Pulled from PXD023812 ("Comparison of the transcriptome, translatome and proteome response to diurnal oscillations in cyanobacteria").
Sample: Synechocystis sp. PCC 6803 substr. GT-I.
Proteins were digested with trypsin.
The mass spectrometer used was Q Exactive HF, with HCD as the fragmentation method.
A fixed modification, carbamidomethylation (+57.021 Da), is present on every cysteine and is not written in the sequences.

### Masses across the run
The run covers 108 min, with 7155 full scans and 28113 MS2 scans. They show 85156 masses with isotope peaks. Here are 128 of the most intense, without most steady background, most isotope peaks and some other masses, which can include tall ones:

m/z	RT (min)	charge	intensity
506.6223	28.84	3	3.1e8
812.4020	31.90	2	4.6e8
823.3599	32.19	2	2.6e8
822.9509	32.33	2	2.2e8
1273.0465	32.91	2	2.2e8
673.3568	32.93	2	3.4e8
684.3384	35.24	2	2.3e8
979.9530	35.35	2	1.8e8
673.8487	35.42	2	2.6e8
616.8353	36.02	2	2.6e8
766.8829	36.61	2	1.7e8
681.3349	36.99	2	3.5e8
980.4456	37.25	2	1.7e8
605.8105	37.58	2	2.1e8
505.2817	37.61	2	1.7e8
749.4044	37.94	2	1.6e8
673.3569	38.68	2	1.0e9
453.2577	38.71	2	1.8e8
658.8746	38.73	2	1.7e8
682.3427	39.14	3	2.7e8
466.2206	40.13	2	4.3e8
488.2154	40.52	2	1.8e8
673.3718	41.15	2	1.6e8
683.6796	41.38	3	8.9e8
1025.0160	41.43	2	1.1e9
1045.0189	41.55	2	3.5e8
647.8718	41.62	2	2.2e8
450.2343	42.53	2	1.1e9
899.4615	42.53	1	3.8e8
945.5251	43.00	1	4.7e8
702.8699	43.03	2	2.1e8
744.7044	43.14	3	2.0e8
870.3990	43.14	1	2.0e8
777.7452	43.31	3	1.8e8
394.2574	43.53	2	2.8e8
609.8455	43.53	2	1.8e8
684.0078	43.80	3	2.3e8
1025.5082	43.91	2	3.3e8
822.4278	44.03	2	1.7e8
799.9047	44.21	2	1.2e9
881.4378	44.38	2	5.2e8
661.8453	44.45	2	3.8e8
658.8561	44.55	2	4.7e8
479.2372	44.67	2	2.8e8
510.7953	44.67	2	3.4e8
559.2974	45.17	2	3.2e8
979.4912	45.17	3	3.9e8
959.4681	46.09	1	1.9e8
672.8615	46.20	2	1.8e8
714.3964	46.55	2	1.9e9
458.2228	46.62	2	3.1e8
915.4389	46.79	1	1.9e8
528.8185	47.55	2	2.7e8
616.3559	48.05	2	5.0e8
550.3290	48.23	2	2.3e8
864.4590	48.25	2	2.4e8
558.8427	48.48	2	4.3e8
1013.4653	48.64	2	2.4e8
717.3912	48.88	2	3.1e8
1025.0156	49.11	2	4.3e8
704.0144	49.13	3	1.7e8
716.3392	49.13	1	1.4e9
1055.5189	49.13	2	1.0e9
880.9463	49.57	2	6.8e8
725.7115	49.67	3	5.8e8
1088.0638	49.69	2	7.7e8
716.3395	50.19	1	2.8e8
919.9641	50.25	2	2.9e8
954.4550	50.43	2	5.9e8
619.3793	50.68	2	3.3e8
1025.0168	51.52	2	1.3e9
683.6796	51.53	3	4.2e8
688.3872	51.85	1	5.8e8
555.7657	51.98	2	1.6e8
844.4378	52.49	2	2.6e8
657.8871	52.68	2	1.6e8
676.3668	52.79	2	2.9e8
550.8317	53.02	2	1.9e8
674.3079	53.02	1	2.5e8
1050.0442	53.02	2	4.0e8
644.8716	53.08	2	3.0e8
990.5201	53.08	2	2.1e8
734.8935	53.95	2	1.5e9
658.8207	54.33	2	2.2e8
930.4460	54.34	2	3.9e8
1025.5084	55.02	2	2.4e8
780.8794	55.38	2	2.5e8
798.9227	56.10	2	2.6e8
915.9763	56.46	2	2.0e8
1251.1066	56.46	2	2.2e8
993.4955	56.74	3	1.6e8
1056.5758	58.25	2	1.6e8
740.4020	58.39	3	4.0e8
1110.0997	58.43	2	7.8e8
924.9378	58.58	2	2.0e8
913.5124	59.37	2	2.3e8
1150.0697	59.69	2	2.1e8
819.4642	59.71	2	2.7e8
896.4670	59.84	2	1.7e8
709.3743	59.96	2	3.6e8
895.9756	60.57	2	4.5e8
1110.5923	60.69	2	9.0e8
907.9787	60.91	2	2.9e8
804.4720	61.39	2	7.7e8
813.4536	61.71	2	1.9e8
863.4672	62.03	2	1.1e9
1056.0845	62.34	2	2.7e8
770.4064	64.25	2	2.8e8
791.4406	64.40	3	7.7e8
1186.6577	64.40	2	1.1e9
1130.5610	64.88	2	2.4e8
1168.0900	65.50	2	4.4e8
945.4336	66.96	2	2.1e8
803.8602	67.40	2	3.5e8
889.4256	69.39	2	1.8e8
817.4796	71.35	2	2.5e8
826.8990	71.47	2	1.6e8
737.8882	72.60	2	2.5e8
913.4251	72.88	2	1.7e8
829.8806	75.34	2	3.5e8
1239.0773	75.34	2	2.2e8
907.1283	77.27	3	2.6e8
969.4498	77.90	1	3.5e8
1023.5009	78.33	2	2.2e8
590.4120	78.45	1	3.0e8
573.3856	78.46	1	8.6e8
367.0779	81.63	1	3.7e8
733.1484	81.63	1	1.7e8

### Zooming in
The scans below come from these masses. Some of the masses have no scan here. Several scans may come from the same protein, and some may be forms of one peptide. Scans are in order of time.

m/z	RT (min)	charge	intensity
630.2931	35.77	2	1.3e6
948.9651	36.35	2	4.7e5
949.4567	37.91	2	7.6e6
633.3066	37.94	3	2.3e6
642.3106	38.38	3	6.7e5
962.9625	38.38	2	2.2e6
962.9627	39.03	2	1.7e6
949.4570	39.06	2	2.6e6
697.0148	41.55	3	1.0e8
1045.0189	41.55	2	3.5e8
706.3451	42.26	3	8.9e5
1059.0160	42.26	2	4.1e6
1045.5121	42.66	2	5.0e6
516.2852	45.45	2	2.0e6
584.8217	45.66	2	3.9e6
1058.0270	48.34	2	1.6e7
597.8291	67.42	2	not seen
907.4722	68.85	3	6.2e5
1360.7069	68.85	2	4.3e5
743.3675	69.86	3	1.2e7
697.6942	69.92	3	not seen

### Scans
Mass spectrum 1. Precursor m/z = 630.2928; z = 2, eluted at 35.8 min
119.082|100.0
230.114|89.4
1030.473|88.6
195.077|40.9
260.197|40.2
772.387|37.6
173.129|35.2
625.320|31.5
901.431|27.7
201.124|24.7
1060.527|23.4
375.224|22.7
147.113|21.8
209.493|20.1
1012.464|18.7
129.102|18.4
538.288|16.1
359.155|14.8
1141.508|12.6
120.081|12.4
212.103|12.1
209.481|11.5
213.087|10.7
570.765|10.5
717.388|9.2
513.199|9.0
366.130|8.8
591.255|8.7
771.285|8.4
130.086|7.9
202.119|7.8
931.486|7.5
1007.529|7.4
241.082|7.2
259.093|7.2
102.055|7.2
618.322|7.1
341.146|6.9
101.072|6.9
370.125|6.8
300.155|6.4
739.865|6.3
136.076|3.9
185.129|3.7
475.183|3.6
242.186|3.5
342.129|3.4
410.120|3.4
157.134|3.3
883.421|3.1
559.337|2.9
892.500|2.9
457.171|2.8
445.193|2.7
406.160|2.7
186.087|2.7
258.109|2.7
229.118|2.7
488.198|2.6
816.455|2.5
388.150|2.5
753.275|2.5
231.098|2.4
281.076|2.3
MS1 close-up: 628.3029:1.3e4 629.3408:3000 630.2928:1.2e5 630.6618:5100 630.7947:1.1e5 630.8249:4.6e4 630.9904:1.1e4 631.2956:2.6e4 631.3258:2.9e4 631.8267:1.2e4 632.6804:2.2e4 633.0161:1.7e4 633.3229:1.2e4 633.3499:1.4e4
Peptide call: TQEEFSYDLK
Est. probability: 99%
Source protein: ATP-binding protein (rfbB, P74730)
Fragment matches: {"b(2)": 230.114, "y(8)": 1030.473, "y(2)": 260.197, "y(6)": 772.387, "y(5)": 625.320, "y(7)": 901.431, "int DL-CO": 201.124, "y(3)": 375.224, "y(1)": 147.113, "y(8)-H2O": 1012.464, "y(1)-H2O": 129.102, "y(4)": 538.288, "b(3)": 359.155, "y(9)-NH3": 1141.508, "imm(F)": 120.081, "b(2)-H2O": 212.103, "b(2)-NH3": 213.087, "y(9)-H2O²⁺": 570.765, "int FSYD": 513.199, "int SYD": 366.130, "y(1)-NH3": 130.086, "a(2)": 202.119, "int EE-H2O": 241.082, "int EE": 259.093, "imm(E)": 102.055, "b(3)-H2O": 341.146, "imm(Q)": 101.072, "imm(Y)": 136.076, "y(2)-H2O": 242.186, "b(3)-NH3": 342.129, "y(7)-H2O": 883.421, "int EEF": 406.160, "int QE": 258.109, "int DL": 229.118, "b(4)": 488.198, "int EEF-H2O": 388.150, "int EE-CO": 231.098}

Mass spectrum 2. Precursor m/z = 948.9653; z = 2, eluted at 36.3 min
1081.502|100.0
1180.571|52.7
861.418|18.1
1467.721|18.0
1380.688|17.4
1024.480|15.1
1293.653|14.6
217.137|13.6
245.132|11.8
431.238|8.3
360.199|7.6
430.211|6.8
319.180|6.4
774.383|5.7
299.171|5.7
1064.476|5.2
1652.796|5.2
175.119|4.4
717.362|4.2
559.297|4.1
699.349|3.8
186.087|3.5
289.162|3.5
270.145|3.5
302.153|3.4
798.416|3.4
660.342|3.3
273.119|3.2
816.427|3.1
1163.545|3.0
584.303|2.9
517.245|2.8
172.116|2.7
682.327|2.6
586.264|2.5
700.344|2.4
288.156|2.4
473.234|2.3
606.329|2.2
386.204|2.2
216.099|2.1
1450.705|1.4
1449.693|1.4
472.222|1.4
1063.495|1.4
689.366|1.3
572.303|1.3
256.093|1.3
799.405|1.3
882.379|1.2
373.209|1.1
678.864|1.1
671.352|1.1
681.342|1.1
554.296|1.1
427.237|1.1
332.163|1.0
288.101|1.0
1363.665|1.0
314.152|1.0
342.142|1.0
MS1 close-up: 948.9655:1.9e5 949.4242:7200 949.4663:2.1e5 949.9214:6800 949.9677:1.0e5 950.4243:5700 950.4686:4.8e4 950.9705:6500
Peptide call: MLGQSSLVGYSNTQAANR
Est. probability: 99%
Source protein: Phycobilisome 8.9 kDa linker polypeptide, phycocyanin-associated, rod (cpcD, P73202)
Fragment matches: {"y(10)": 1081.502, "y(11)": 1180.571, "y(8)": 861.418, "y(14)": 1467.721, "y(13)": 1380.688, "y(9)": 1024.480, "y(12)": 1293.653, "a(2)": 217.137, "b(2)": 245.132, "y(4)": 431.238, "y(3)": 360.199, "b(4)": 430.211, "y(7)": 774.383, "int LGQ": 299.171, "y(10)-NH3": 1064.476, "y(16)": 1652.796, "y(1)": 175.119, "b(7)": 717.362, "y(5)": 559.297, "b(7)-H2O": 699.349, "int GQ": 186.087, "y(2)": 289.162, "int SSL-H2O": 270.145, "b(3)": 302.153, "b(8)-H2O": 798.416, "y(6)": 660.342, "int GQS": 273.119, "b(8)": 816.427, "y(11)-NH3": 1163.545, "b(5)": 517.245, "b(6)-H2O": 586.264, "int SSL": 288.156, "int LGQS": 386.204, "int QS": 216.099, "y(14)-NH3": 1450.705, "y(10)-H2O": 1063.495, "a(7)": 689.366, "b(8)-NH3": 799.405, "y(13)-NH3": 1363.665}

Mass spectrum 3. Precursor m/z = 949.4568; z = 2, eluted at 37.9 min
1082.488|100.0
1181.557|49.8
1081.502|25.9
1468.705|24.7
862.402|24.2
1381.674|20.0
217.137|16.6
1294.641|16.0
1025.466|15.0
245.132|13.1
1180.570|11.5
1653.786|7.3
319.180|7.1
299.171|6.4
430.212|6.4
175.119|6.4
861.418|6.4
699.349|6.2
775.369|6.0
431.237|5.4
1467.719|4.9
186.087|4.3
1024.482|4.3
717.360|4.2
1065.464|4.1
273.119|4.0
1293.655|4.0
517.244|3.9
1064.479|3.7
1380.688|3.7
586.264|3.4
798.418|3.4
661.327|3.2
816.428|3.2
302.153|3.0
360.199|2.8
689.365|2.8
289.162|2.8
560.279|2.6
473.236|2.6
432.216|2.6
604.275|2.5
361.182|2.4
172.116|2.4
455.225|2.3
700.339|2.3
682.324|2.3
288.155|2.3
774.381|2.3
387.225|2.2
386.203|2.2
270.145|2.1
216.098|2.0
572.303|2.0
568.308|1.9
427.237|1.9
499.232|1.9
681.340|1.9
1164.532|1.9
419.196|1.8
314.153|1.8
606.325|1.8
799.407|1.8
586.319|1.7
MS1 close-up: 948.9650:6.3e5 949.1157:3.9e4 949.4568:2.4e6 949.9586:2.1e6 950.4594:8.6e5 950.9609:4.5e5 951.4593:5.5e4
Against scan 2, this peptide measures about 0.98 Da heavier. Recurring here: scan 2's b(4), b(5), b(7), b(8), y(1), y(2), y(3) and y(4). Moved by the same mass: that scan's y(5) to 560.279, y(6) to 661.327, y(7) to 775.369, y(8) to 862.402, y(9) to 1025.466.
Peptide call: MLGQSSLVGYSNTQ[Deamidated]AANR
Est. probability: 80%
Also possible: MLGQSSLVGYSNTQAAN[Deamidated]R (20%)
Same sequence; the site is what is uncertain.
Source protein: Phycobilisome 8.9 kDa linker polypeptide, phycocyanin-associated, rod (cpcD, P73202)
Fragment matches (first sequence): {"y(10)": 1082.488, "y(11)": 1181.557, "y(14)": 1468.705, "y(8)": 862.402, "y(13)": 1381.674, "a(2)": 217.137, "y(12)": 1294.641, "y(9)": 1025.466, "b(2)": 245.132, "y(16)": 1653.786, "int LGQ": 299.171, "b(4)": 430.212, "y(1)": 175.119, "b(7)-H2O": 699.349, "y(7)": 775.369, "y(4)": 431.237, "int GQ": 186.087, "b(7)": 717.360, "y(10)-NH3": 1065.464, "int GQS": 273.119, "b(5)": 517.244, "y(10)-H2O": 1064.479, "b(6)-H2O": 586.264, "b(8)-H2O": 798.418, "y(6)": 661.327, "b(8)": 816.428, "b(3)": 302.153, "y(3)": 360.199, "a(7)": 689.365, "y(2)": 289.162, "y(5)": 560.279, "b(6)": 604.275, "b(7)-NH3": 700.339, "int SSL": 288.155, "int SSLV": 387.225, "int LGQS": 386.203, "int SSL-H2O": 270.145, "int QS": 216.098, "b(5)-H2O": 499.232, "y(11)-NH3": 1164.532, "b(8)-NH3": 799.407}

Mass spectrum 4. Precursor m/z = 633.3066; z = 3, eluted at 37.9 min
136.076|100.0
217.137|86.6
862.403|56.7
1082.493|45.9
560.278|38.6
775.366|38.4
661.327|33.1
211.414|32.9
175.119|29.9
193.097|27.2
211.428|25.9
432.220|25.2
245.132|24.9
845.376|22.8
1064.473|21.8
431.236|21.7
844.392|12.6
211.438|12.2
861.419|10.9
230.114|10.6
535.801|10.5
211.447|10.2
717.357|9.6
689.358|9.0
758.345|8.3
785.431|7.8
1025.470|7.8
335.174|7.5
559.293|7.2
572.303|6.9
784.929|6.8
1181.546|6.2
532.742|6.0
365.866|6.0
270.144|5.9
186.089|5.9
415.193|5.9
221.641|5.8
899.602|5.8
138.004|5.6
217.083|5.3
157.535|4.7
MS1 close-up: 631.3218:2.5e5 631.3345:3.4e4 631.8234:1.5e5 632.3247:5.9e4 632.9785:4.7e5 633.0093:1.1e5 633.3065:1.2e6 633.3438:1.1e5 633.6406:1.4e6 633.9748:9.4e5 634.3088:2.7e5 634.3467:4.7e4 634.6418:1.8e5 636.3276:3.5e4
Against scan 2, the neutral mass is about 0.98 Da heavier. The peaks in common include scan 2's b(2), b(7) and y(1). Shifted by that mass: that scan's y(4) to 432.220, y(5) to 560.278, y(6) to 661.327, y(7) to 775.366, y(8) to 862.403.
Peptide call: MLGQSSLVGYSNTQAAN[Deamidated]R
Est. probability: 90%
Also possible: MLGQSSLVGYSNTQ[Deamidated]AANR (5%)
Same sequence; the site is what is uncertain.
Source protein: Phycobilisome 8.9 kDa linker polypeptide, phycocyanin-associated, rod (cpcD, P73202)
Fragment matches (first sequence): {"imm(Y)": 136.076, "a(2)": 217.137, "y(8)": 862.403, "y(10)": 1082.493, "y(5)": 560.278, "y(7)": 775.366, "y(6)": 661.327, "y(1)": 175.119, "y(4)": 432.220, "b(2)": 245.132, "y(8)-NH3": 845.376, "y(10)-H2O": 1064.473, "y(8)-H2O": 844.392, "int TQ": 230.114, "b(7)": 717.357, "y(7)-NH3": 758.345, "y(9)": 1025.470, "y(11)": 1181.546, "y(10)-H2O²⁺": 532.742, "int GQ": 186.089, "y(4)-NH3": 415.193}

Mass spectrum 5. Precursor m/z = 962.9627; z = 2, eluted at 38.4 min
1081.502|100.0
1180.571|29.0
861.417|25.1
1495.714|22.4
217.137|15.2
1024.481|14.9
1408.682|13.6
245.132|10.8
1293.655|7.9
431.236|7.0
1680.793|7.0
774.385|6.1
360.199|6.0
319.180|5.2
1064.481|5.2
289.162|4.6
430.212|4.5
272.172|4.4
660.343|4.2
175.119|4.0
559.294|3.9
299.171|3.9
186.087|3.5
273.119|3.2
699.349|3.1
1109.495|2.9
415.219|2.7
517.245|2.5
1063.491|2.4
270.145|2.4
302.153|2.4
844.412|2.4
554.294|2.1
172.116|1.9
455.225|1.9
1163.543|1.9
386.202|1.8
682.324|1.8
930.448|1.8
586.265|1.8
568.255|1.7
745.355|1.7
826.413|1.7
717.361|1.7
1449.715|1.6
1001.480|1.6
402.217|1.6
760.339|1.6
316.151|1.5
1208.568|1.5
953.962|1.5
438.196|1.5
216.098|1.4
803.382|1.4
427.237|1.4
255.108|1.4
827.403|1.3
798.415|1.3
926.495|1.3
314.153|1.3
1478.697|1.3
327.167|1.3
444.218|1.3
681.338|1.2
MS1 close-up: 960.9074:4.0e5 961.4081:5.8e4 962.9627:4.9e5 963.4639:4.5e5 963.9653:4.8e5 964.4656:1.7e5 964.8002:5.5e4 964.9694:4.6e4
Against scan 2, this peptide measures about 27.99 Da heavier. Shared peaks include scan 2's y(5), y(6), y(7), y(8), y(9), y(10), y(11) and y(12). Moved by the same mass: that scan's b(7) to 745.355, y(13) to 1408.682, y(14) to 1495.714, y(16) to 1680.793.
Peptide call: MLGQSS[Formyl]LVGYSNTQAANR
Est. probability: 90%
Source protein: Phycobilisome 8.9 kDa linker polypeptide, phycocyanin-associated, rod (cpcD, P73202)
Fragment matches: {"y(10)": 1081.502, "y(11)": 1180.571, "y(8)": 861.417, "y(14)": 1495.714, "a(2)": 217.137, "y(9)": 1024.481, "y(13)": 1408.682, "b(2)": 245.132, "y(12)": 1293.655, "y(4)": 431.236, "y(16)": 1680.793, "y(7)": 774.385, "y(3)": 360.199, "y(10)-NH3": 1064.481, "y(2)": 289.162, "b(4)": 430.212, "y(6)": 660.343, "y(1)": 175.119, "y(5)": 559.294, "int LGQ": 299.171, "int GQ": 186.087, "int GQS": 273.119, "int SS[Formyl]LV": 415.219, "b(5)": 517.245, "y(10)-H2O": 1063.491, "b(3)": 302.153, "y(11)-NH3": 1163.543, "int LGQS": 386.202, "b(7)": 745.355, "b(8)-H2O": 826.413, "a(7)": 717.361, "a(4)": 402.217, "int SS[Formyl]L": 316.151, "precursor-H2O²⁺": 953.962, "int QS": 216.098, "y(15)-H2O²⁺": 803.382, "int GQS-H2O": 255.108, "b(8)-NH3": 827.403, "y(14)-NH3": 1478.697}

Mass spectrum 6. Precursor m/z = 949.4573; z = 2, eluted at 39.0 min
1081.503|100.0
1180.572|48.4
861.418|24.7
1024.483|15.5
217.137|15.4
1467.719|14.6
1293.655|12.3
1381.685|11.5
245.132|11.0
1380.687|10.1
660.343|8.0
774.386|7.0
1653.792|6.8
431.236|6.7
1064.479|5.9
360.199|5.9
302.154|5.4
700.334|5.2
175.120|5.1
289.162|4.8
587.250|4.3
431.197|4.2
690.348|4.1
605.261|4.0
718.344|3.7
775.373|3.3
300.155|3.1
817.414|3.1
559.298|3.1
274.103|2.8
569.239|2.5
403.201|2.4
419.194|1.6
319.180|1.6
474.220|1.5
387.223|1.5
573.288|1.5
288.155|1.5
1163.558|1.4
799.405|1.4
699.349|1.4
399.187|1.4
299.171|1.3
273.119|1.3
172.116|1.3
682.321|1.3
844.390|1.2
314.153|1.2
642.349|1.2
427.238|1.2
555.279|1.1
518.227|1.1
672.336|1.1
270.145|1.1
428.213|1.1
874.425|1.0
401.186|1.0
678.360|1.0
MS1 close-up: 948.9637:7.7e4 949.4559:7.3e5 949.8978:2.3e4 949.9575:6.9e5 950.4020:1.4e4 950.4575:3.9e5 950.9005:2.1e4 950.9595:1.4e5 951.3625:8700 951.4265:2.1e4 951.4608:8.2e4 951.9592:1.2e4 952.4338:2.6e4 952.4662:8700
Compared with scan 2, this peptide measures about 0.98 Da heavier. Recurring here: that scan's y(7), y(8), y(9), y(10), y(11), y(12), y(13) and y(14). Moved by the same mass: scan 2's b(4) to 431.197, b(5) to 518.227, b(7) to 718.344, b(8) to 817.414, y(16) to 1653.792.
Peptide call: MLGQ[Deamidated]SSLVGYSNTQAANR
Est. probability: 99%
Source protein: Phycobilisome 8.9 kDa linker polypeptide, phycocyanin-associated, rod (cpcD, P73202)
Fragment matches: {"y(10)": 1081.503, "y(11)": 1180.572, "y(8)": 861.418, "y(9)": 1024.483, "a(2)": 217.137, "y(14)": 1467.719, "y(12)": 1293.655, "y(13) M+1": 1381.685, "b(2)": 245.132, "y(13)": 1380.687, "y(6)": 660.343, "y(7)": 774.386, "y(16)": 1653.792, "y(4)": 431.236, "y(10)-NH3": 1064.479, "y(3)": 360.199, "b(3)": 302.154, "b(7)-H2O": 700.334, "y(1)": 175.120, "y(2)": 289.162, "b(6)-H2O": 587.250, "b(4)": 431.197, "a(7)": 690.348, "b(6)": 605.261, "b(7)": 718.344, "int LGQ[Deamidated]": 300.155, "b(8)": 817.414, "y(5)": 559.298, "int GQ[Deamidated]S": 274.103, "a(4)": 403.201, "int SSLV": 387.223, "int SSL": 288.155, "b(8)-H2O": 799.405, "y(8)-NH3": 844.390, "b(5)": 518.227, "int SSL-H2O": 270.145}

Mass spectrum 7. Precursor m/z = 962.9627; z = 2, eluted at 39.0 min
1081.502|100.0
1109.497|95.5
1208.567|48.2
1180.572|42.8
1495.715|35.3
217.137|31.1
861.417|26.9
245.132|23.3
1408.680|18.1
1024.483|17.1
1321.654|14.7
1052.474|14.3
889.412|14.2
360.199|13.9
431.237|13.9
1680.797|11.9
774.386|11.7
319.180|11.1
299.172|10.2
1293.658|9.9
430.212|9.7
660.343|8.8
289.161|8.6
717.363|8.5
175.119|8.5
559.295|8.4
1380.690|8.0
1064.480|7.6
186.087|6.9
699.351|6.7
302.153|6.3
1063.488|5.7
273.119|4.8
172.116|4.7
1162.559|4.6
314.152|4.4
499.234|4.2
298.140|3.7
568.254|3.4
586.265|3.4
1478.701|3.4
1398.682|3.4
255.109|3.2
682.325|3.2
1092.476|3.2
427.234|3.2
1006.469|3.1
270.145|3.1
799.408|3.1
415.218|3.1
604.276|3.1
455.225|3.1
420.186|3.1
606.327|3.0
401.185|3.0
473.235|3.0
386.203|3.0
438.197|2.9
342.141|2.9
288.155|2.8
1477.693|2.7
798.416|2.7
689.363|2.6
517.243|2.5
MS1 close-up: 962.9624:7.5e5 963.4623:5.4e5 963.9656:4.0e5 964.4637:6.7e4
Same precursor as scan 5. A modification may sit on another residue here, which would move the fragments between the two sites. The peaks in common include scan 5's y(3), y(4), y(5), y(6), y(7), y(13), y(14) and y(16).
Peptide call: MLGQSSLVGYS[Formyl]NTQAANR
Est. probability: 80%
Source protein: Phycobilisome 8.9 kDa linker polypeptide, phycocyanin-associated, rod (cpcD, P73202), if the peptide is right
Fragment matches: {"y(10)": 1109.497, "y(11)": 1208.567, "y(14)": 1495.715, "a(2)": 217.137, "b(2)": 245.132, "y(13)": 1408.680, "y(12)": 1321.654, "y(9)": 1052.474, "y(8)": 889.412, "y(3)": 360.199, "y(4)": 431.237, "y(16)": 1680.797, "y(7)": 774.386, "int LGQ": 299.172, "b(4)": 430.212, "y(6)": 660.343, "y(2)": 289.161, "b(7)": 717.363, "y(1)": 175.119, "y(5)": 559.295, "int GQ": 186.087, "b(7)-H2O": 699.351, "b(3)": 302.153, "int GQS": 273.119, "b(5)-H2O": 499.234, "b(6)-H2O": 586.265, "y(14)-NH3": 1478.701, "int GQS-H2O": 255.109, "y(10)-NH3": 1092.476, "int SSL-H2O": 270.145, "b(8)-NH3": 799.408, "b(6)": 604.276, "int LGQS": 386.203, "int SSL": 288.155, "y(14)-H2O": 1477.693, "b(8)-H2O": 798.416, "a(7)": 689.363, "b(5)": 517.243}

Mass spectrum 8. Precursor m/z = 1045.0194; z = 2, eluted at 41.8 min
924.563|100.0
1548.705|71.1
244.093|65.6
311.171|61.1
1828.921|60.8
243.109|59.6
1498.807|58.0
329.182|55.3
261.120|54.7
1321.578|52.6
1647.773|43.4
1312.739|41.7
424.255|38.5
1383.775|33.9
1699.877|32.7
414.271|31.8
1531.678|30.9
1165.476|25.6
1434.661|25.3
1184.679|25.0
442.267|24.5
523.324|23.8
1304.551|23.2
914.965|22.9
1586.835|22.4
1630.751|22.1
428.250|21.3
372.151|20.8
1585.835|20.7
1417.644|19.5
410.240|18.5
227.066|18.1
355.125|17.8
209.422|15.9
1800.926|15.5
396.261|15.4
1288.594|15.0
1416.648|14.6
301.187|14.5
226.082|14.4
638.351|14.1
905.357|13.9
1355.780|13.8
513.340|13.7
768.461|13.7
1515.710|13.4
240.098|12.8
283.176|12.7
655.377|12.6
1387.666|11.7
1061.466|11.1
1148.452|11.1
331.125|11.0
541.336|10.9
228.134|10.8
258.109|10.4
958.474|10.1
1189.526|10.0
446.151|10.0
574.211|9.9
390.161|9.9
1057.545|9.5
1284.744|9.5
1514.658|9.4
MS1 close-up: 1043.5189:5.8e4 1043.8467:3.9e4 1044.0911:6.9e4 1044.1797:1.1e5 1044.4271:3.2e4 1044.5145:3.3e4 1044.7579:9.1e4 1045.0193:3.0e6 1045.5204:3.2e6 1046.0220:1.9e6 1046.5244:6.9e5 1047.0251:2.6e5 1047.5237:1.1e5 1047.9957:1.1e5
Peptide call: LGGTIVNIRPYQADSNEQN
Est. probability: 99%
Source protein: Phycobilisome 8.9 kDa linker polypeptide, phycocyanin-associated, rod (cpcD, P73202)
Fragment matches: {"b(9)": 924.563, "y(13)": 1548.705, "y(2)-NH3": 244.093, "b(4)-H2O": 311.171, "b(17)": 1828.921, "y(2)-H2O": 243.109, "b(14)": 1498.807, "b(4)": 329.182, "y(2)": 261.120, "y(11)": 1321.578, "y(14)": 1647.773, "b(12)": 1312.739, "b(5)-H2O": 424.255, "b(13)": 1383.775, "b(16)": 1699.877, "a(5)": 414.271, "y(13)-NH3": 1531.678, "y(10)": 1165.476, "y(12)": 1434.661, "b(11)": 1184.679, "b(5)": 442.267, "b(6)-H2O": 523.324, "y(11)-NH3": 1304.551, "b(17)²⁺": 914.965, "b(15) M+1": 1586.835, "y(14)-NH3": 1630.751, "int TIVN": 428.250, "y(3)-H2O": 372.151, "b(15)": 1585.835, "y(12)-NH3": 1417.644, "a(17)": 1800.926, "y(12)-H2O": 1416.648, "a(4)": 301.187, "b(7)-NH3": 638.351, "y(8)": 905.357, "a(13)": 1355.780, "a(6)": 513.340, "b(8)": 768.461, "int EQ-H2O": 240.098, "b(7)": 655.377, "y(10)-NH3": 1148.452, "int SNE": 331.125, "b(6)": 541.336, "b(3)": 228.134, "int EQ": 258.109, "int DSNE": 446.151, "y(5)-NH3": 574.211, "y(3)": 390.161, "a(12)": 1284.744}

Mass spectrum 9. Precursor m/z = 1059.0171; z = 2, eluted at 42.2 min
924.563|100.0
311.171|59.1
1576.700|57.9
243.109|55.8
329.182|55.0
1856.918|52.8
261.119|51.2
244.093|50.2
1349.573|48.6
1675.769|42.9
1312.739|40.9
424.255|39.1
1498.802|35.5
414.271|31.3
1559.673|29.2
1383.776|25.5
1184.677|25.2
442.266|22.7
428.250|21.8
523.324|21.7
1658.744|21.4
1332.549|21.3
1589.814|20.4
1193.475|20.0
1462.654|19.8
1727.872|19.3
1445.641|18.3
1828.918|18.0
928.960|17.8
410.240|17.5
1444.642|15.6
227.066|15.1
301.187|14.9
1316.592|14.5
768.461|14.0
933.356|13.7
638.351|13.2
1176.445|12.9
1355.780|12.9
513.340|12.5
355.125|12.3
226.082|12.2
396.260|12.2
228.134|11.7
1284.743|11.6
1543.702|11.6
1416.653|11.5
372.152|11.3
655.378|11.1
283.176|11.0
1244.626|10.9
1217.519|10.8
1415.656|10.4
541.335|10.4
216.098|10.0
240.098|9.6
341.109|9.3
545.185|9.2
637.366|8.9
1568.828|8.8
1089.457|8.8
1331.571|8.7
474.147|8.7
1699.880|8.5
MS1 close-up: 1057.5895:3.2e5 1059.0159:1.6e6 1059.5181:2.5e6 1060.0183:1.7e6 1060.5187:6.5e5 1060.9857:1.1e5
Against scan 8, the neutral mass is about 28.00 Da heavier. Shared peaks include scan 8's b(7), b(8), b(9), b(11), b(12), b(13), b(14) and y(2). Moved by the same mass, divided by the ion's charge: scan 8's b(16) to 1727.872, b(17) to 1856.918, b(17)²⁺ to 928.960, y(8) to 933.356, y(10) to 1193.475.
Peptide call: LGGTIVNIRPYQADS[Formyl]NEQN
Est. probability: 85%
Source protein: Phycobilisome 8.9 kDa linker polypeptide, phycocyanin-associated, rod (cpcD, P73202)
Fragment matches: {"b(9)": 924.563, "b(4)-H2O": 311.171, "y(13)": 1576.700, "y(2)-H2O": 243.109, "b(4)": 329.182, "b(17)": 1856.918, "y(2)": 261.119, "y(2)-NH3": 244.093, "y(11)": 1349.573, "y(14)": 1675.769, "b(12)": 1312.739, "b(5)-H2O": 424.255, "b(14)": 1498.802, "a(5)": 414.271, "y(13)-NH3": 1559.673, "b(13)": 1383.776, "b(11)": 1184.677, "b(5)": 442.266, "int TIVN": 428.250, "b(6)-H2O": 523.324, "y(14)-NH3": 1658.744, "y(11)-NH3": 1332.549, "y(10)": 1193.475, "y(12)": 1462.654, "b(16)": 1727.872, "y(12)-NH3": 1445.641, "a(17)": 1828.918, "b(17)²⁺": 928.960, "y(12)-H2O": 1444.642, "a(4)": 301.187, "b(8)": 768.461, "y(8)": 933.356, "b(7)-NH3": 638.351, "y(10)-NH3": 1176.445, "a(13)": 1355.780, "a(6)": 513.340, "b(3)": 228.134, "a(12)": 1284.743, "y(3)-H2O": 372.152, "b(7)": 655.378, "b(6)": 541.335, "int GGT": 216.098, "b(7)-H2O": 637.366, "y(11)-H2O": 1331.571, "int DS[Formyl]NE": 474.147, "a(16)": 1699.880}

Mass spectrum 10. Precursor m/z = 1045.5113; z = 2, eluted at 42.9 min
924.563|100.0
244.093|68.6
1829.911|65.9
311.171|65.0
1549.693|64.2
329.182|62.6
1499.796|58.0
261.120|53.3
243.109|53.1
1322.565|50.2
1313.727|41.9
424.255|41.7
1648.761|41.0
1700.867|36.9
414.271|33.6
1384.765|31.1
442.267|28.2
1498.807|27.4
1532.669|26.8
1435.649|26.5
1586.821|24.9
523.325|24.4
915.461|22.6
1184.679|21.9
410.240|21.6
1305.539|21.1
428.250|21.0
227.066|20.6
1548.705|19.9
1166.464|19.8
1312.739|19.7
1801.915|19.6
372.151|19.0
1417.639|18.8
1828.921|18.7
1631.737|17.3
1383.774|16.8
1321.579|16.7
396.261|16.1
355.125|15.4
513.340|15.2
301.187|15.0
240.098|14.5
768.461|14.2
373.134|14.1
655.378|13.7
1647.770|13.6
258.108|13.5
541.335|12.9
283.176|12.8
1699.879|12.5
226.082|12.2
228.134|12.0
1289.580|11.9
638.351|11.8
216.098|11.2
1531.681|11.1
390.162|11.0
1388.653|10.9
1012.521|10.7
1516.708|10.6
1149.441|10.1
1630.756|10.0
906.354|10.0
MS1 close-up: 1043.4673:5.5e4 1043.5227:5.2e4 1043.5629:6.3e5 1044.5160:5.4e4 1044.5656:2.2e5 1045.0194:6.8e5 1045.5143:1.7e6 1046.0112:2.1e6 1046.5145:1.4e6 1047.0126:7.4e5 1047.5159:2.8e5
Relative to scan 8, the neutral mass is about 0.98 Da heavier. Shared peaks include scan 8's b(5), b(6), b(7), b(8), b(9), b(11), y(2) and y(3). Shifted by that mass: scan 8's b(12) to 1313.727, b(13) to 1384.765, b(14) to 1499.796, b(15) to 1586.821, b(16) to 1700.867.
Peptide call: LGGTIVNIRPYQ[Deamidated]ADSNEQN
Est. probability: 65%
Also possible: LGGTIVNIRPYQADSN[Deamidated]EQN (30%)
Same sequence; the site is what is uncertain.
Source protein: Phycobilisome 8.9 kDa linker polypeptide, phycocyanin-associated, rod (cpcD, P73202)
Fragment matches (first sequence): {"b(9)": 924.563, "y(2)-NH3": 244.093, "b(17)": 1829.911, "b(4)-H2O": 311.171, "y(13)": 1549.693, "b(4)": 329.182, "b(14)": 1499.796, "y(2)": 261.120, "y(2)-H2O": 243.109, "y(11)": 1322.565, "b(12)": 1313.727, "b(5)-H2O": 424.255, "y(14)": 1648.761, "b(16)": 1700.867, "a(5)": 414.271, "b(13)": 1384.765, "b(5)": 442.267, "y(13)-NH3": 1532.669, "y(12)": 1435.649, "b(15)": 1586.821, "b(6)-H2O": 523.325, "b(17)²⁺": 915.461, "b(11)": 1184.679, "y(11)-NH3": 1305.539, "int TIVN": 428.250, "y(10)": 1166.464, "a(17)": 1801.915, "y(3)-H2O": 372.151, "y(12)-H2O": 1417.639, "y(14)-NH3": 1631.737, "a(6)": 513.340, "a(4)": 301.187, "int EQ-H2O": 240.098, "b(8)": 768.461, "y(3)-NH3": 373.134, "b(7)": 655.378, "int EQ": 258.108, "b(6)": 541.335, "b(3)": 228.134, "b(7)-NH3": 638.351, "int GGT": 216.098, "y(13)-H2O": 1531.681, "y(3)": 390.162, "y(10)-NH3": 1149.441, "y(14)-H2O": 1630.756, "y(8)": 906.354}

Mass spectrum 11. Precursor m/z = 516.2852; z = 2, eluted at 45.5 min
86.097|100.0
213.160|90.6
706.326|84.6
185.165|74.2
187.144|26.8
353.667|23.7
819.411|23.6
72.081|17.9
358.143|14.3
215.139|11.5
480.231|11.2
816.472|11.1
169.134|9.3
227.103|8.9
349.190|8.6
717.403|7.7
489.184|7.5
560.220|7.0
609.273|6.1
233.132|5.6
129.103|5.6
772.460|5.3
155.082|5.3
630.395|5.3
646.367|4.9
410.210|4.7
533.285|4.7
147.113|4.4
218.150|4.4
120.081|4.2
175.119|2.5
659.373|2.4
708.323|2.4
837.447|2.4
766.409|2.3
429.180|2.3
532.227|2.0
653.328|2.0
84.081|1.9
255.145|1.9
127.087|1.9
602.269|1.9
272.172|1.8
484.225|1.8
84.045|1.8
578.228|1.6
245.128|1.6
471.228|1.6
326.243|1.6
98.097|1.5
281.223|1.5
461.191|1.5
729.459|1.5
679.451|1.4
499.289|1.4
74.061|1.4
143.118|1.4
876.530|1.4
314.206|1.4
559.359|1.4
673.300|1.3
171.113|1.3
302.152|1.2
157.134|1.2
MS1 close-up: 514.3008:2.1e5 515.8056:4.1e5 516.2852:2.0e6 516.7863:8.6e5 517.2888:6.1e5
Peptide call: LVIPEMMAK
Est. probability: 99%
Source protein: Slr0105 protein (slr0105, Q55876)
Fragment matches: {"imm(L/I)": 86.097, "b(2)": 213.160, "y(6)": 706.326, "a(2)": 185.165, "y(6)²⁺": 353.667, "y(7)": 819.411, "imm(V)": 72.081, "int PEM": 358.143, "y(4)": 480.231, "int PE": 227.103, "y(3)": 349.190, "int PEMM": 489.184, "int PEMMA": 560.220, "y(5)": 609.273, "y(1)-H2O": 129.103, "y(7)²⁺": 410.210, "y(1)": 147.113, "y(2)": 218.150, "imm(K-NH3)": 84.081, "imm(E-H2O)": 84.045, "int IPEM": 471.228, "b(3)": 326.243}

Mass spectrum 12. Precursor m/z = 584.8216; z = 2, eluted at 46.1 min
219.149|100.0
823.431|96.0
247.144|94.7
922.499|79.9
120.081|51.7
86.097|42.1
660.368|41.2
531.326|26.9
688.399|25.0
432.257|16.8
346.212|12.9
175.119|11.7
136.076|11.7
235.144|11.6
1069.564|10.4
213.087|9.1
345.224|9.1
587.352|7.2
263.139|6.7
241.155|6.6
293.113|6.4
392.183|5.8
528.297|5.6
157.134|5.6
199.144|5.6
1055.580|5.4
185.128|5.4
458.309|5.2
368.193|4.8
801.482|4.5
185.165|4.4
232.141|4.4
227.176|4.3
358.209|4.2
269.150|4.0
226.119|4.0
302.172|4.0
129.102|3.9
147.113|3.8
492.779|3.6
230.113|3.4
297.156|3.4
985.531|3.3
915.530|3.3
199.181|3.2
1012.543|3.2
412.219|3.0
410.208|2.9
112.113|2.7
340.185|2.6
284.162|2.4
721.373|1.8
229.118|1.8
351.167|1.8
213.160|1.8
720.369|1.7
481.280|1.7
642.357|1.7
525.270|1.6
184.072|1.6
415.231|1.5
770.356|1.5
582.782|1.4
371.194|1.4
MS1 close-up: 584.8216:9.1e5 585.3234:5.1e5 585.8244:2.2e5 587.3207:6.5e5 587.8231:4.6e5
Peptide call: VFVYEVSGLR
Est. probability: 99%
Source protein: Phycobilisome 8.9 kDa linker polypeptide, phycocyanin-associated, rod (cpcD, P73202)
Fragment matches: {"a(2)": 219.149, "y(7)": 823.431, "b(2)": 247.144, "y(8)": 922.499, "imm(F)": 120.081, "imm(L/I)": 86.097, "y(6)": 660.368, "y(5)": 531.326, "y(4)": 432.257, "b(3)": 346.212, "y(1)": 175.119, "imm(Y)": 136.076, "int VY-CO": 235.144, "y(9)": 1069.564, "y(3)": 345.224, "int VY": 263.139, "int YE": 293.113, "int VYE": 392.183, "y(7)²⁺": 412.219, "int FVY": 410.208, "int EV": 229.118, "y(6)-H2O": 642.357, "y(4)-NH3": 415.231}

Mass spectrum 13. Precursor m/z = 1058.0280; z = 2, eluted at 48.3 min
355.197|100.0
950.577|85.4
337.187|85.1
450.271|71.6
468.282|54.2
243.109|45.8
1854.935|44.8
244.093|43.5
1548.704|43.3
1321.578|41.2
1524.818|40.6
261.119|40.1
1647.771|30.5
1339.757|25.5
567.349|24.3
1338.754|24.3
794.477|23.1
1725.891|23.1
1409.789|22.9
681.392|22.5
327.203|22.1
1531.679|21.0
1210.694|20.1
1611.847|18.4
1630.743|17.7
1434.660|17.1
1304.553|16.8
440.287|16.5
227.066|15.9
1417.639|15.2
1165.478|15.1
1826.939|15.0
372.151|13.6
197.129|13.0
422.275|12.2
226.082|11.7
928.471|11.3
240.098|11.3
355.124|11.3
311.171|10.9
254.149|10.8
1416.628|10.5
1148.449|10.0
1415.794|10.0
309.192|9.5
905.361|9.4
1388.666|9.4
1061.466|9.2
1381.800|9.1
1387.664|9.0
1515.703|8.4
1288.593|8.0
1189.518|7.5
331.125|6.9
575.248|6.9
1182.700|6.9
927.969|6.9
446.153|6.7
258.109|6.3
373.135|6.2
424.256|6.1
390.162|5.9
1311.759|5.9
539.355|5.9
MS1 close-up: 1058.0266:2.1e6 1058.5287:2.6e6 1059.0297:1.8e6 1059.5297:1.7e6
Against scan 8, this peptide measures about 26.02 Da heavier. Recurring here: scan 8's y(2), y(3), y(8), y(10), y(11), y(12), y(13) and y(14). Moved by the same mass: that scan's b(3) to 254.149, b(4) to 355.197, b(5) to 468.282, b(6) to 567.349, b(7) to 681.392.
Peptide call: [Delta:H(2)C(2)]-LGGTIVNIRPYQADSNEQN
Est. probability: 90%
Source protein: Phycobilisome 8.9 kDa linker polypeptide, phycocyanin-associated, rod (cpcD, P73202)
Fragment matches: {"b(4)": 355.197, "b(9)": 950.577, "b(4)-H2O": 337.187, "b(5)-H2O": 450.271, "b(5)": 468.282, "y(2)-H2O": 243.109, "b(17)": 1854.935, "y(2)-NH3": 244.093, "y(13)": 1548.704, "y(11)": 1321.578, "b(14)": 1524.818, "y(2)": 261.119, "y(14)": 1647.771, "b(12) M+1": 1339.757, "b(6)": 567.349, "b(12)": 1338.754, "b(8)": 794.477, "b(16)": 1725.891, "b(13)": 1409.789, "b(7)": 681.392, "a(4)": 327.203, "y(13)-NH3": 1531.679, "b(11)": 1210.694, "b(15)": 1611.847, "y(14)-NH3": 1630.743, "y(12)": 1434.660, "y(11)-NH3": 1304.553, "a(5)": 440.287, "y(12)-NH3": 1417.639, "y(10)": 1165.478, "a(17)": 1826.939, "y(3)-H2O": 372.151, "b(2)": 197.129, "b(17)²⁺ M+1": 928.471, "int EQ-H2O": 240.098, "b(3)": 254.149, "y(10)-NH3": 1148.449, "y(8)": 905.361, "a(13)": 1381.800, "int SNE": 331.125, "int PYQAD": 575.248, "a(11)": 1182.700, "b(17)²⁺": 927.969, "int DSNE": 446.153, "int EQ": 258.109, "y(3)-NH3": 373.135, "y(3)": 390.162, "a(6)": 539.355}

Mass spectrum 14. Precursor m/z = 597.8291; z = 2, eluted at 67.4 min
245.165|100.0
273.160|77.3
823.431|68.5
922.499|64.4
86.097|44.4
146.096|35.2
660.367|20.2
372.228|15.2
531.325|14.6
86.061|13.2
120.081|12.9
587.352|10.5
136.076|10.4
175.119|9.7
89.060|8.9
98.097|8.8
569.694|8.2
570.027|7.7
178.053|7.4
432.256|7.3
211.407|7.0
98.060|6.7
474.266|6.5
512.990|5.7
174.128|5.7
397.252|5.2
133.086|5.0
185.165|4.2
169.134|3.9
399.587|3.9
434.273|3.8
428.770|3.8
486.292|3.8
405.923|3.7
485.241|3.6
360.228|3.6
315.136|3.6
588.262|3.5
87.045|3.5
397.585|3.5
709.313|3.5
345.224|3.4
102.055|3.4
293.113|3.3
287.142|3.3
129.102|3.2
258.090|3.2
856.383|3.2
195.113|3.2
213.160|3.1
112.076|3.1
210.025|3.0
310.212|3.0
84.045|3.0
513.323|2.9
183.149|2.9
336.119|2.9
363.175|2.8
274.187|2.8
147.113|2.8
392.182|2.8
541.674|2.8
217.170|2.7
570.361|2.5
Against scan 12, this peptide measures about 26.02 Da heavier. The peaks in common include that scan's y(1), y(3), y(4), y(5), y(6), y(7) and y(8). Moved by the same mass: that scan's b(2) to 273.160, b(3) to 372.228.
Peptide call: [Delta:H(2)C(2)]-VFVYEVSGLR
Est. probability: 85%
Source protein: Phycobilisome 8.9 kDa linker polypeptide, phycocyanin-associated, rod (cpcD, P73202)
Fragment matches: {"a(2)": 245.165, "b(2)": 273.160, "y(7)": 823.431, "y(8)": 922.499, "imm(L/I)": 86.097, "y(6)": 660.367, "b(3)": 372.228, "y(5)": 531.325, "imm(F)": 120.081, "imm(Y)": 136.076, "y(1)": 175.119, "a(1)": 98.097, "y(4)": 432.256, "y(3)": 345.224, "imm(E)": 102.055, "int YE": 293.113, "imm(E-H2O)": 84.045, "int VYE": 392.182}

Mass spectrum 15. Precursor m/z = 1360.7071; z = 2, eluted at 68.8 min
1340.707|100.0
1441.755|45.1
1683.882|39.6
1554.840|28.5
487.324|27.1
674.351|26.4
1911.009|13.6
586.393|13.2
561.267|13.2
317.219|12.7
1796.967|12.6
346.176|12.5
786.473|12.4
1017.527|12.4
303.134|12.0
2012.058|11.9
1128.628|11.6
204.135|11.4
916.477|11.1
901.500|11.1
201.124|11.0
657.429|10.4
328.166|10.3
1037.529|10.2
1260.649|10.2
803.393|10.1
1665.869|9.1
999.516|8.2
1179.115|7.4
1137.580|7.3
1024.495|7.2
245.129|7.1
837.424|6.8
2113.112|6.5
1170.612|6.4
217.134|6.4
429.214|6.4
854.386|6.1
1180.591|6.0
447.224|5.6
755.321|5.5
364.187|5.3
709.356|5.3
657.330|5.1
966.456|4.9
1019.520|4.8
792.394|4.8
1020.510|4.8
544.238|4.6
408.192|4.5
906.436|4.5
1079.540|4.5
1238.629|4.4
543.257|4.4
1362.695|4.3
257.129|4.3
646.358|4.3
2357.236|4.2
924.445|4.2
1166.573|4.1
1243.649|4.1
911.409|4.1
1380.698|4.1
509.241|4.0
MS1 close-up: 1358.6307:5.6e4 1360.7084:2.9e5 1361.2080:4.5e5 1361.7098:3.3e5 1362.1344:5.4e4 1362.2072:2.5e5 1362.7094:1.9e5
Peptide call: TVYPFTTNIELTPDNIDEAVGLIGK
Est. probability: 99%
Source protein: Slr0105 protein (slr0105, Q55876)
Fragment matches: {"y(13)": 1340.707, "y(14)": 1441.755, "y(16)": 1683.882, "y(15)": 1554.840, "y(5)": 487.324, "int PFTTNI": 674.351, "y(18)": 1911.009, "y(6)": 586.393, "int PFTTN": 561.267, "y(3)": 317.219, "y(17)": 1796.967, "b(3)-H2O": 346.176, "y(8)": 786.473, "y(19)": 2012.058, "y(11)": 1128.628, "y(2)": 204.135, "y(9)": 901.500, "b(2)": 201.124, "y(7)": 657.429, "b(9)": 1037.529, "y(23)²⁺": 1260.649, "y(16)-H2O": 1665.869, "y(22)²⁺": 1179.115, "int PF": 245.129, "y(20)": 2113.112, "y(22)-NH3²⁺": 1170.612, "int PF-CO": 217.134, "int PFTT": 447.224, "b(3)": 364.187, "b(6)": 709.356, "b(9)-H2O": 1019.520, "b(7)-H2O": 792.394, "b(9)-NH3": 1020.510, "int YPF": 408.192, "b(8)-H2O": 906.436, "b(12)-H2O": 1362.695, "y(22)": 2357.236, "b(8)": 924.445, "b(10)": 1166.573, "y(12)": 1243.649, "b(12)": 1380.698, "int YPFT": 509.241}

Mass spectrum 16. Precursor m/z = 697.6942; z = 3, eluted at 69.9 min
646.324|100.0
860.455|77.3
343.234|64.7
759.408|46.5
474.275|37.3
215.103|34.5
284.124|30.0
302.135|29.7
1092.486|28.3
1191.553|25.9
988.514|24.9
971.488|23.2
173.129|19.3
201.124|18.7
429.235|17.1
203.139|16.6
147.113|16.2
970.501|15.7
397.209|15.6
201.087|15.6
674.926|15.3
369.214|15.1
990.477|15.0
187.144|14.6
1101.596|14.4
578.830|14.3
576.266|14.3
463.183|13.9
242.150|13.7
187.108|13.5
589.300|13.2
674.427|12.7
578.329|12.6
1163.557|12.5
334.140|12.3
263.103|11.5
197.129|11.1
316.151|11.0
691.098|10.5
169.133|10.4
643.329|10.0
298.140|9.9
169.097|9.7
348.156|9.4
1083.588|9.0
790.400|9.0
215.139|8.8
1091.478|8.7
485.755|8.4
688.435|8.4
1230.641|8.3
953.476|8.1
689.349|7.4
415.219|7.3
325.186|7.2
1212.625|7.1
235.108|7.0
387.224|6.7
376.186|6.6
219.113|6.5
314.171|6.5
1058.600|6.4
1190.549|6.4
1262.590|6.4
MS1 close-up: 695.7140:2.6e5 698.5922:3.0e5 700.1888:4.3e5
Peptide call: VDSILDFAELQTLGDMPVK
Est. probability: 99%
Source protein: ATP-binding protein (rfbB, P74730)
Fragment matches: {"y(6)": 646.324, "y(8)": 860.455, "y(3)": 343.234, "y(7)": 759.408, "y(4)": 474.275, "b(2)": 215.103, "b(3)-H2O": 284.124, "b(3)": 302.135, "y(9)": 988.514, "y(9)-NH3": 971.488, "int SI-CO": 173.129, "int SI": 201.124, "int DSIL": 429.235, "y(1)": 147.113, "y(9)-H2O": 970.501, "b(4)-H2O": 397.209, "int AE": 201.087, "b(9)": 990.477, "int TL-CO": 187.144, "y(10)": 1101.596, "int DFAE": 463.183, "int LQ": 242.150, "a(2)": 187.108, "y(5)": 589.300, "int DFA": 334.140, "int DF": 263.103, "int PV": 197.129, "int DSI": 316.151, "int PV-CO": 169.133, "b(6)": 643.329, "int DSI-H2O": 298.140, "int FAE": 348.156, "y(10)-H2O": 1083.588, "b(7)": 790.400, "int TL": 215.139, "y(9)-H2O²⁺": 485.755, "y(11)": 1230.641, "b(4)": 415.219, "y(11)-H2O": 1212.625, "int DF-CO": 235.108, "a(4)": 387.224, "int LDF": 376.186, "int FA": 219.113, "int AEL": 314.171}

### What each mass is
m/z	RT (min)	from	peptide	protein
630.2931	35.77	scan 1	TQEEFSYDLK	rfbB
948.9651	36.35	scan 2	MLGQSSLVGYSNTQAANR	cpcD
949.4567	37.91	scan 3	MLGQSSLVGYSNTQ[Deamidated]AANR (site uncertain)	cpcD
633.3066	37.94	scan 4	MLGQSSLVGYSNTQAAN[Deamidated]R (site uncertain)	cpcD
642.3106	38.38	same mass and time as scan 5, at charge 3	MLGQSS[Formyl]LVGYSNTQAANR	cpcD
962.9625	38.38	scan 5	MLGQSS[Formyl]LVGYSNTQAANR	cpcD
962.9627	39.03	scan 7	MLGQSSLVGYS[Formyl]NTQAANR (uncertain)	cpcD, if the peptide is right
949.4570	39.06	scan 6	MLGQ[Deamidated]SSLVGYSNTQAANR	cpcD
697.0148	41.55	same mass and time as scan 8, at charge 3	LGGTIVNIRPYQADSNEQN	cpcD
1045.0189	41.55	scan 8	LGGTIVNIRPYQADSNEQN	cpcD
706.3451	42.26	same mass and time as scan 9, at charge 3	LGGTIVNIRPYQADS[Formyl]NEQN	cpcD
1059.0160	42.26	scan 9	LGGTIVNIRPYQADS[Formyl]NEQN	cpcD
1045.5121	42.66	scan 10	LGGTIVNIRPYQ[Deamidated]ADSNEQN (site uncertain)	cpcD
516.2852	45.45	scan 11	LVIPEMMAK	Slr0105 protein (Q55876)
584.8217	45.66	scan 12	VFVYEVSGLR	cpcD
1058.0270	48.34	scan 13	[Delta:H(2)C(2)]-LGGTIVNIRPYQADSNEQN	cpcD
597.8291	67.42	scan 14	[Delta:H(2)C(2)]-VFVYEVSGLR	cpcD
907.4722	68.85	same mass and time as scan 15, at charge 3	TVYPFTTNIELTPDNIDEAVGLIGK	Slr0105 protein (Q55876)
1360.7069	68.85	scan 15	TVYPFTTNIELTPDNIDEAVGLIGK	Slr0105 protein (Q55876)
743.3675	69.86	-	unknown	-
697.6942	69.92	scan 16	VDSILDFAELQTLGDMPVK	rfbB

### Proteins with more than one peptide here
- Scans 1 and 16: 2 peptides of ATP-binding protein (rfbB, P74730). These scans cover residues 16-25 and 130-148 of its 254 residues.
- Scans 2, 3, 4, 5, 6, 8, 9, 10, 12, 13 and 14: 3 peptides of Phycobilisome 8.9 kDa linker polypeptide, phycocyanin-associated, rod (cpcD, P73202). These scans cover residues 1-28 and 65-83 of its 83 residues. Scan 7 may belong here too.
- Scans 11 and 15: 2 peptides of Slr0105 protein (slr0105, Q55876). These scans cover residues 26-34 and 138-162 of its 462 residues.